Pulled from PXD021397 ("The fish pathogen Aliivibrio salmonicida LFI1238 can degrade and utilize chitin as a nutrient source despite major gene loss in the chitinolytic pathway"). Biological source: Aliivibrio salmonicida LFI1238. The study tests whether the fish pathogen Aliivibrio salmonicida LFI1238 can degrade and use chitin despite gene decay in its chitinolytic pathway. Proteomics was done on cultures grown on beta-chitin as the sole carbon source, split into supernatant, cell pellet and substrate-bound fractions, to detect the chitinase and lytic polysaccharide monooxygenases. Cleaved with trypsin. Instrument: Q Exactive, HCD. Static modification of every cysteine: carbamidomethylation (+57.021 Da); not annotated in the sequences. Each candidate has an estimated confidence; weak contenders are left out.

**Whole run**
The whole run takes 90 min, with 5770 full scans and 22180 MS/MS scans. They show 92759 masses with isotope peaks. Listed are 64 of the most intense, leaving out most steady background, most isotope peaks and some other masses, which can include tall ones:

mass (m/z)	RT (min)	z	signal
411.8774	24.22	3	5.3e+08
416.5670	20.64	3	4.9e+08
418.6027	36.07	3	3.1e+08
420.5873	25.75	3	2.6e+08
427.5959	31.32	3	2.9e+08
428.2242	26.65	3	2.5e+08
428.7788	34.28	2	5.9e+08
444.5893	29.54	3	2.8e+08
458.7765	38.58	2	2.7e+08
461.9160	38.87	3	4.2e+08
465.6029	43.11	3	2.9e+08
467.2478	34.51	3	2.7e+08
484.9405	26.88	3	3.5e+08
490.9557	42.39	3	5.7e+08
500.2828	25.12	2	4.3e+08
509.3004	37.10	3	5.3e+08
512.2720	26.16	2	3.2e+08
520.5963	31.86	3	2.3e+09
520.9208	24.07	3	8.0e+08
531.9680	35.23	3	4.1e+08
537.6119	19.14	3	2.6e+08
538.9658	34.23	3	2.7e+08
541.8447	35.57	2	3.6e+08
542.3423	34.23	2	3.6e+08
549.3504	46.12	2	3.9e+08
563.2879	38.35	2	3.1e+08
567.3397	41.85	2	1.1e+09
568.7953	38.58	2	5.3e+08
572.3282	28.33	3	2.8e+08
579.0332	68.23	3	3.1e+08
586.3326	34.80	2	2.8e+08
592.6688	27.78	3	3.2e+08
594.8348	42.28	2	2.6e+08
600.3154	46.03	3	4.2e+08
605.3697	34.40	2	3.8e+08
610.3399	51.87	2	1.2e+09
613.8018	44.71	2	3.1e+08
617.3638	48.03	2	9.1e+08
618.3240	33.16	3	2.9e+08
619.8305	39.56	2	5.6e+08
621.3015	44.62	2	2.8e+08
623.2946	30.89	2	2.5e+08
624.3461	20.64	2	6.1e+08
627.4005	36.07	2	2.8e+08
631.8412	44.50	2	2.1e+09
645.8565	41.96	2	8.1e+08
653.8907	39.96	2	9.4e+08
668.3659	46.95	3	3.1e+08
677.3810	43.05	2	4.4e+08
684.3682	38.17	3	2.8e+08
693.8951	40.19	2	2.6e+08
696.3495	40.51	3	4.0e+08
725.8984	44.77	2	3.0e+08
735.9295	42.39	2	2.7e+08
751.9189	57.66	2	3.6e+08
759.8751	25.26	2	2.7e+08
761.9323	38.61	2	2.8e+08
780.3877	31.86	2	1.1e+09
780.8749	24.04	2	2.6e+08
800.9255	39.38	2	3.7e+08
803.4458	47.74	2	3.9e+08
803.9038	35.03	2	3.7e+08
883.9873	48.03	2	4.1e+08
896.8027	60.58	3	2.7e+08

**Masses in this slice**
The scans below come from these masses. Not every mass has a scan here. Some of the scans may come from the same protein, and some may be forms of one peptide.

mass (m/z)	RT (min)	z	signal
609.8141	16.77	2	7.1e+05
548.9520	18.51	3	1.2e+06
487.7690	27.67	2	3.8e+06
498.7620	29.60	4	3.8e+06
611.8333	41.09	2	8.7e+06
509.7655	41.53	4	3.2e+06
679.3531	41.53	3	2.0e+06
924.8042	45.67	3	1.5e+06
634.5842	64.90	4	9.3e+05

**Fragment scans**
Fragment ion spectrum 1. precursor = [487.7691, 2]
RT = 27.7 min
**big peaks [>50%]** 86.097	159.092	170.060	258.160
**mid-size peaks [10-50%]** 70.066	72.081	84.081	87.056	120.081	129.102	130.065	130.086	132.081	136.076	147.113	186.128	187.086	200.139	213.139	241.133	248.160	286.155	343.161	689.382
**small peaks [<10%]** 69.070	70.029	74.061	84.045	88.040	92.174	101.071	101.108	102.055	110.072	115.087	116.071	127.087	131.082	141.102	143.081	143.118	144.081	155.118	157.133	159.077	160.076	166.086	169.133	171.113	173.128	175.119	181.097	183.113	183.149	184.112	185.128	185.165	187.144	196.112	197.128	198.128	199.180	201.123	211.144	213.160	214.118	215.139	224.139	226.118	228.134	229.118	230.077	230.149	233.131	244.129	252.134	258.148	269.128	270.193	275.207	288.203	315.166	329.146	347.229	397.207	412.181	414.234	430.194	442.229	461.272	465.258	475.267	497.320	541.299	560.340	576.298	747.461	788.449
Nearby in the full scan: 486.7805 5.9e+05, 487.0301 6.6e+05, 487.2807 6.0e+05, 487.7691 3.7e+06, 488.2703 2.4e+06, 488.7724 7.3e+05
Suggested sequence: WVIDNVTK (prob. 0.99)
From: Lipoprotein (VSAL_I1820, B6ENL4)
Ion assignments: 147.113 [y1+], 248.160 [y2+], 347.229 [y3+], 461.272 [y4+], 576.298 [y5+], 689.382 [y6+], 788.449 [y7+], 286.155 [b2+], 129.102 [y1-H2O+], 130.086 [y1-NH3+], 230.149 [y2-H2O+], 258.160 [a2+], 173.128 [int VT-CO], 183.113 [int VT-H2O], 185.165 [int VI-CO], 201.123 [int VT], 213.160 [int VI], 214.118 [int NV], 229.118 [int ID], 230.077 [int DN], 315.166 [int NVT], 329.146 [int DNV], 343.161 [int IDN], 430.194 [int DNVT], 442.229 [int VIDN], 72.081 [V immonium], 74.061 [T immonium], 84.081 [K-NH3 immonium], 86.097 [L/I immonium], 87.056 [N immonium], 88.040 [D immonium], 101.108 [K immonium], 159.092 [W immonium]

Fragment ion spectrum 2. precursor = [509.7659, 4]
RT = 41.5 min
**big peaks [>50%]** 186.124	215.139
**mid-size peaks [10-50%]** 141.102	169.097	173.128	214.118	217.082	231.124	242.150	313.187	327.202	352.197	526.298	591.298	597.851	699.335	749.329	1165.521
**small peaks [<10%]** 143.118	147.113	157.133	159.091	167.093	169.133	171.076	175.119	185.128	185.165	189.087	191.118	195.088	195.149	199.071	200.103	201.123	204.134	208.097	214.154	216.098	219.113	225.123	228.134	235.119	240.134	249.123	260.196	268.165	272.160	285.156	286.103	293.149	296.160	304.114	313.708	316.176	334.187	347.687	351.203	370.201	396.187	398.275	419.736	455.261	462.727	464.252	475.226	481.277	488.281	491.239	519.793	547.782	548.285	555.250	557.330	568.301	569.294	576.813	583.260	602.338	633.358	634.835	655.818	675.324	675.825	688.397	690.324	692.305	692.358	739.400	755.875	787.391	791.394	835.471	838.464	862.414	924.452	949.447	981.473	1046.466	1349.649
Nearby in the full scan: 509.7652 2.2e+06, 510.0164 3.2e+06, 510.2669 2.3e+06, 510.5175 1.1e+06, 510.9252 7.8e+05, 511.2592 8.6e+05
Suggested sequence: NVLQAISESIGHCFKHPV (prob. 0.99)
From: CBS domain-containing protein (VSAL_I2064, B6EHT6)
Ion assignments: 215.139 [y2+], 352.197 [y3+], 787.391 [y6+], 924.452 [y7+], 462.727 [y7++], 981.473 [y8+], 491.239 [y8++], 547.782 [y9++], 591.298 [y10++], 655.818 [y11++], 699.335 [y12++], 755.875 [y13++], 791.394 [y14++], 214.118 [b2+], 327.202 [b3+], 455.261 [b4+], 526.298 [b5+], 334.187 [y3-H2O+], 690.324 [y12-H2O++], 186.124 [a2+], 272.160 [int AIS], 286.103 [int SES-H2O], 304.114 [int SES], 313.187 [int LQA], 548.285 [y9++ iso1]

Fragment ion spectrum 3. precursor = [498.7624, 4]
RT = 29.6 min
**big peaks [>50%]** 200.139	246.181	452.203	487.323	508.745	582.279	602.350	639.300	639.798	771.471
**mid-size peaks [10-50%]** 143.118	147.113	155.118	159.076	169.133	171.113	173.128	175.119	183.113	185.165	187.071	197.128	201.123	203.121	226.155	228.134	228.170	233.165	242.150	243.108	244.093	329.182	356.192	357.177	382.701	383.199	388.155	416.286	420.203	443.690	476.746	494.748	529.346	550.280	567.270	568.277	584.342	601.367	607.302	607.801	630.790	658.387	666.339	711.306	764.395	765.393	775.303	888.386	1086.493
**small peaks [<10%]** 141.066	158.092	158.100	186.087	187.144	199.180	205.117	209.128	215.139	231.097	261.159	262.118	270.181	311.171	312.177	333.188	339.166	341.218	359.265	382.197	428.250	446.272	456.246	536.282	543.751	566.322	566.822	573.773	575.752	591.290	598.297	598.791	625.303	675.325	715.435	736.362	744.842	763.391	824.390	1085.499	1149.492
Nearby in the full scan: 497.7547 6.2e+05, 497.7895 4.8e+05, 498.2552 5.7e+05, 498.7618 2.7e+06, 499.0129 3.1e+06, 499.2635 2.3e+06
Suggested sequence: not identified

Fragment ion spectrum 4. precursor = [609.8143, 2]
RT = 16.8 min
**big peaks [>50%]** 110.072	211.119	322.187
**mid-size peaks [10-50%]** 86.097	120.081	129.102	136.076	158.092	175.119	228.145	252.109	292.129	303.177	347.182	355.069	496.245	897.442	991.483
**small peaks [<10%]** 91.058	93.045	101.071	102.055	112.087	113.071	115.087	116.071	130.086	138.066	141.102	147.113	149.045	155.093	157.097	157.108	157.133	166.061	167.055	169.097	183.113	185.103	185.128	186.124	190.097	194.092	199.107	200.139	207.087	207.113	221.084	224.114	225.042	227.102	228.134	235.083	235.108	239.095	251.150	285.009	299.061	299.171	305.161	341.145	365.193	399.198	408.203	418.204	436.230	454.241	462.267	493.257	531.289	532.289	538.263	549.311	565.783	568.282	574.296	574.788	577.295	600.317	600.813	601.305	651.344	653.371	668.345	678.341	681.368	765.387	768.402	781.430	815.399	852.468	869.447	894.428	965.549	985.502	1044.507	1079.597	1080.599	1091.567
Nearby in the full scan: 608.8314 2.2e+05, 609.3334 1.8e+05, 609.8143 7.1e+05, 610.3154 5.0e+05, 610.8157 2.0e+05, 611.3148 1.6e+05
Suggested sequence: ARPENLSEFR (prob. 0.99)
From: Lipoprotein (VSAL_I1820, B6ENL4)
Ion assignments: 175.119 [y1+], 322.187 [y2+], 538.263 [y4+], 651.344 [y5+], 765.387 [y6+], 894.428 [y7+], 991.483 [y8+], 496.245 [y8++], 574.296 [y9++], 228.145 [b2+], 454.241 [b4+], 568.282 [b5+], 681.368 [b6+], 768.402 [b7+], 897.442 [b8+], 1044.507 [b9+], 157.108 [y1-H2O+], 158.092 [y1-NH3+], 305.161 [y2-NH3+], 565.783 [y9-NH3++], 211.119 [b2-NH3+], 436.230 [b4-H2O+], 653.371 [a6+], 869.447 [a8+], 600.813 [precursor-H2O++], 601.305 [precursor-NH3++], 199.107 [int PE-CO], 200.139 [int NL-CO], 227.102 [int PE], 228.134 [int NL], 341.145 [int PEN], 86.097 [L/I immonium], 102.055 [E immonium], 112.087 [R-NH3 immonium], 120.081 [F immonium]
Probably mixed in: HNLALHLDGAR/2 at m/z 608.83, with 252.109 [b2+], 303.177 [y3+], 365.193 [b3+], 418.204 [y4+], 531.289 [y5+], 549.311 [b5+], 668.345 [y6+], 781.430 [y7+], 852.468 [y8+], 965.549 [y9+], 1079.597 [y10+]

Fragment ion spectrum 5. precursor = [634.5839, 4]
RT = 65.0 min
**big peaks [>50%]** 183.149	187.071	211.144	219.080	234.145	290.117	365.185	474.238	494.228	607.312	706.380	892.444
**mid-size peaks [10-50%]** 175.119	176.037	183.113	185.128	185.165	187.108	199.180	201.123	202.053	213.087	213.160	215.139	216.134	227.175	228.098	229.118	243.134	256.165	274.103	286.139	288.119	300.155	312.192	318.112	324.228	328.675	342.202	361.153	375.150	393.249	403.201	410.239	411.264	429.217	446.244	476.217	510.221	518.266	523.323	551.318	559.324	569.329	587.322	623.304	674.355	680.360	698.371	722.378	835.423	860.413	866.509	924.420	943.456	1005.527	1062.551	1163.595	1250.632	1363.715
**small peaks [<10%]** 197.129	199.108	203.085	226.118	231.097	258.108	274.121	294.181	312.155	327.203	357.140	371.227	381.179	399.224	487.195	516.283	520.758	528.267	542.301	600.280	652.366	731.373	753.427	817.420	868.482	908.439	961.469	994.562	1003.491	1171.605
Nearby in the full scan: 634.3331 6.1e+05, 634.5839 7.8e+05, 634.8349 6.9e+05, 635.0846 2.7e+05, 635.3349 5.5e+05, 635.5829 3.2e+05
Suggested sequence: AM[Oxidation]AALLSGETPLLSTGLGEVLEMSK via the M+1 peak (prob. 0.90)
From: Exported protein (VSAL_I2192, B6EIK7)
Ion assignments: 234.145 [y2+], 365.185 [y3+], 494.228 [y4+], 607.312 [y5+], 706.380 [y6+], 835.423 [y7+], 892.444 [y8+], 1005.527 [y9+], 1062.551 [y10+], 1163.595 [y11+], 1250.632 [y12+], 1363.715 [y13+], 219.080 [b2+], 290.117 [b3+], 361.153 [b4+], 474.238 [b5+], 587.322 [b6+], 674.355 [b7+], 731.373 [b8+], 860.413 [b9+], 961.469 [b10+], 1171.605 [b12+], 216.134 [y2-H2O+], 476.217 [y4-H2O+], 817.420 [y7-H2O+], 226.118 [b3-CH4SO+], 410.239 [b5-CH4SO+], 523.323 [b6-CH4SO+], 943.456 [b10-H2O+], 446.244 [a5+], 559.324 [a6+], 183.113 [int LS-H2O], 183.149 [int PL-CO], 185.128 [int AL], 185.165 [int VL-CO], 187.071 [int GE], 199.108 [int TP], 199.180 [int LL-CO], 201.123 [int LS], 211.144 [int PL], 213.087 [int ET-H2O], 213.160 [int VL], 215.139 [int LE-CO], 227.175 [int LL], 229.118 [int EV], 231.097 [int ET], 243.134 [int LE], 256.165 [int AAL], 274.103 [int SGE], 286.139 [int GEV], 288.119 [int GET], 294.181 [int TPL-H2O], 300.155 [int LGE], 312.192 [int TPL], 324.228 [int PLL], 342.202 [int EVL], 371.227 [int LLSG], 375.150 [int SGET], 399.224 [int LGEV], 403.201 [int M[Oxidation]AAL], 569.329 [int PLLSTG]

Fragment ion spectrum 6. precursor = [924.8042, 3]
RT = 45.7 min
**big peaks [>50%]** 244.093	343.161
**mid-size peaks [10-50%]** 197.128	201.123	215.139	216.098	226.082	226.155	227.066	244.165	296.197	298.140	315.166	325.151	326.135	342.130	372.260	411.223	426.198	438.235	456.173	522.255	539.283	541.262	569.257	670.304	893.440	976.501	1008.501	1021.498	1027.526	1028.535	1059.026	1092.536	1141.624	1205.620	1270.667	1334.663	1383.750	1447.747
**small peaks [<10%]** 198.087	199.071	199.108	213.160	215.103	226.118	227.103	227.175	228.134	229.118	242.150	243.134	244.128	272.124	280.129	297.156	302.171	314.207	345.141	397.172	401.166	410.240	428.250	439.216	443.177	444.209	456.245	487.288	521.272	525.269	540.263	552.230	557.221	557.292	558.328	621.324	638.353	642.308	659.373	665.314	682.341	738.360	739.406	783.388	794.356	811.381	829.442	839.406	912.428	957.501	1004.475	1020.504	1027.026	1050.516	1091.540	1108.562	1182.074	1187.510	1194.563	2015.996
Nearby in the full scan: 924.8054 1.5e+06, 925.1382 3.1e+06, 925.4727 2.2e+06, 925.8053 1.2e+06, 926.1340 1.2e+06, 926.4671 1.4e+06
Suggested sequence: QDVLTVTPEDNIIELAQSM[Oxidation]TADKPK (prob. 0.99)
From: CBS domain-containing protein (VSAL_I2064, B6EHT6)
Ion assignments: 244.165 [y2+], 372.260 [y3+], 487.288 [y4+], 558.328 [y5+], 659.373 [y6+], 893.440 [y8+], 1021.498 [y9+], 1092.536 [y10+], 1205.620 [y11+], 1334.663 [y12+], 1447.747 [y13+], 2015.996 [y18+], 1008.501 [y18++], 1059.026 [y19++], 1108.562 [y20++], 244.093 [b2+], 343.161 [b3+], 456.245 [b4+], 557.292 [b5+], 226.155 [y2-H2O+], 829.442 [y8-CH4SO+], 957.501 [y9-CH4SO+], 1004.475 [y9-NH3+], 1028.535 [y10-CH4SO+], 1141.624 [y11-CH4SO+], 1270.667 [y12-CH4SO+], 1383.750 [y13-CH4SO+], 976.501 [y18-CH4SO++], 1027.026 [y19-CH4SO++], 1050.516 [y19-NH3++], 226.082 [b2-H2O+], 227.066 [b2-NH3+], 325.151 [b3-H2O+], 326.135 [b3-NH3+], 438.235 [b4-H2O+], 439.216 [b4-NH3+], 539.283 [b5-H2O+], 540.263 [b5-NH3+], 638.353 [b6-H2O+], 1194.563 [b11-H2O+], 216.098 [a2+], 315.166 [a3+], 428.250 [a4+], 197.128 [int LT-H2O], 199.108 [int TP], 201.123 [int TV], 213.160 [int VL], 215.103 [int DV], 215.139 [int LT], 227.103 [int PE], 227.175 [int II], 228.134 [int NI], 243.134 [int IE], 244.128 [int DK], 296.197 [int VLT-H2O], 302.171 [int TVT], 314.207 [int VLT], 342.130 [int PED], 443.177 [int TPED], 456.173 [int PEDN], 569.257 [int PEDNI], 682.341 [int PEDNII], 1027.526 [y19-CH4SO++ iso1]

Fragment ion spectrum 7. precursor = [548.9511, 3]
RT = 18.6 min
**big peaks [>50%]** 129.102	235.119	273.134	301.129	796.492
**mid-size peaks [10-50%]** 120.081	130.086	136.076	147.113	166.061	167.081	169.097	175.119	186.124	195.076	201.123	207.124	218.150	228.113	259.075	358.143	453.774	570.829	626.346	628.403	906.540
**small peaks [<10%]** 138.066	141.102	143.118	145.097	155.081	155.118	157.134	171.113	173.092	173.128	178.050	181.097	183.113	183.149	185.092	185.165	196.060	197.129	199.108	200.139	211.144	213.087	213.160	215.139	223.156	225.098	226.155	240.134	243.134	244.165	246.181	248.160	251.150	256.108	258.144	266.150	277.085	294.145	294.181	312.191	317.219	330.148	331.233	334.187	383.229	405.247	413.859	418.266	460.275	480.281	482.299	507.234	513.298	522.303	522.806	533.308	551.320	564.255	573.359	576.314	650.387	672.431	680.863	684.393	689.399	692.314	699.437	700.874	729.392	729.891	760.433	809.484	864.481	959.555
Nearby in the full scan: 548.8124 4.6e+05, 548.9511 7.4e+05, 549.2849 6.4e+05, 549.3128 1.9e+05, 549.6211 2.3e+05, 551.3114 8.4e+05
Suggested sequence: EM[Oxidation]VEPHPHVIELAK (prob. 0.99)
From: Peptidase T (pepT, B6ER23)
Ion assignments: 147.113 [y1+], 218.150 [y2+], 331.233 [y3+], 460.275 [y4+], 573.359 [y5+], 672.431 [y6+], 809.484 [y7+], 405.247 [y7++], 906.540 [y8+], 453.774 [y8++], 522.303 [y9++], 570.829 [y10++], 277.085 [b2+], 129.102 [y1-H2O+], 130.086 [y1-NH3+], 200.139 [y2-H2O+], 201.123 [y2-NH3+], 513.298 [y9-H2O++], 626.346 [y11-H2O++], 213.087 [b2-CH4SO+], 259.075 [b2-H2O+], 358.143 [b3-H2O+], 334.187 [int PHV], 576.314 [int PHVIE], 689.399 [int PHVIEL], 522.806 [y9++ iso1]
Probably mixed in: HYPAPLTAVK/2 at m/z 548.81, with 246.181 [y2+], 301.129 [b2+], 317.219 [y3+], 418.266 [y4+], 628.403 [y6+], 699.437 [y7+], 796.492 [y8+], 959.555 [y9+]

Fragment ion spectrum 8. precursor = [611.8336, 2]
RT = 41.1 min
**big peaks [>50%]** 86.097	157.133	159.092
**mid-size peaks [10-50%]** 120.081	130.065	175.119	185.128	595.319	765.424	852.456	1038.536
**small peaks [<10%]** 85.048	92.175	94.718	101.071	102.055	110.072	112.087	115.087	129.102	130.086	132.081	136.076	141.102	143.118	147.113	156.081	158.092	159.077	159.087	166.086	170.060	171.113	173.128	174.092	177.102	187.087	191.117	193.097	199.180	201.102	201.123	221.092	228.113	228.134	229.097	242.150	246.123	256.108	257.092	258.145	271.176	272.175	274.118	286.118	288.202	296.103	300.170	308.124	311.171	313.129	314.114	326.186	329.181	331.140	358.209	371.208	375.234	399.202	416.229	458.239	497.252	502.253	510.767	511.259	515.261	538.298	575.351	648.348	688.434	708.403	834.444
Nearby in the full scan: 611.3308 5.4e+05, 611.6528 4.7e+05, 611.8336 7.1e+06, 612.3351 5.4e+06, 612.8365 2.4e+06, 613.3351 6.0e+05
Suggested sequence: AIWSGIGYSLR (prob. 0.99)
From: Lipoprotein (VSAL_I1820, B6ENL4)
Ion assignments: 175.119 [y1+], 288.202 [y2+], 375.234 [y3+], 538.298 [y4+], 595.319 [y5+], 708.403 [y6+], 765.424 [y7+], 852.456 [y8+], 1038.536 [y9+], 185.128 [b2+], 371.208 [b3+], 458.239 [b4+], 515.261 [b5+], 158.092 [y1-NH3+], 271.176 [y2-NH3+], 358.209 [y3-NH3+], 834.444 [y8-H2O+], 510.767 [y9-H2O++], 511.259 [y9-NH3++], 497.252 [b5-H2O+], 157.133 [a2+], 143.118 [int GI-CO], 171.113 [int GI], 173.128 [int SL-CO], 193.097 [int GY-CO], 201.123 [int SL], 221.092 [int GY], 228.134 [int GIG], 246.123 [int WS-CO], 256.108 [int WS-H2O], 258.145 [int SGI], 272.175 [int IW-CO], 274.118 [int WS], 300.170 [int IW], 308.124 [int GYS], 313.129 [int WSG-H2O], 331.140 [int WSG], 86.097 [L/I immonium], 112.087 [R-NH3 immonium], 136.076 [Y immonium], 159.092 [W immonium]

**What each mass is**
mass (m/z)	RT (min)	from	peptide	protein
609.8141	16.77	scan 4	ARPENLSEFR	Lipoprotein (B6ENL4)
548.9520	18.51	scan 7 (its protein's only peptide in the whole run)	EM[Oxidation]VEPHPHVIELAK	pepT (rests on one peptide)
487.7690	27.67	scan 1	WVIDNVTK	Lipoprotein (B6ENL4)
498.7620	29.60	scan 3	unknown	-
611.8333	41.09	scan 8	AIWSGIGYSLR	Lipoprotein (B6ENL4)
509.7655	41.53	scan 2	NVLQAISESIGHCFKHPV	CBS domain-containing protein (B6EHT6)
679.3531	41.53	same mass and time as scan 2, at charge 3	NVLQAISESIGHCFKHPV	CBS domain-containing protein (B6EHT6)
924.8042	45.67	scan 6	QDVLTVTPEDNIIELAQSM[Oxidation]TADKPK	CBS domain-containing protein (B6EHT6)
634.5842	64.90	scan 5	AM[Oxidation]AALLSGETPLLSTGLGEVLEMSK via the M+1 peak	Exported protein (B6EIK7)

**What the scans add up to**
- Scans 1, 4 and 8: 3 peptides of Lipoprotein (VSAL_I1820, B6ENL4). These scans cover residues 68-85 and 656-666 of its 699 residues.
- Scans 2 and 6: 2 peptides of CBS domain-containing protein (VSAL_I2064, B6EHT6). These scans cover residues 80-104 and 122-139 of its 139 residues.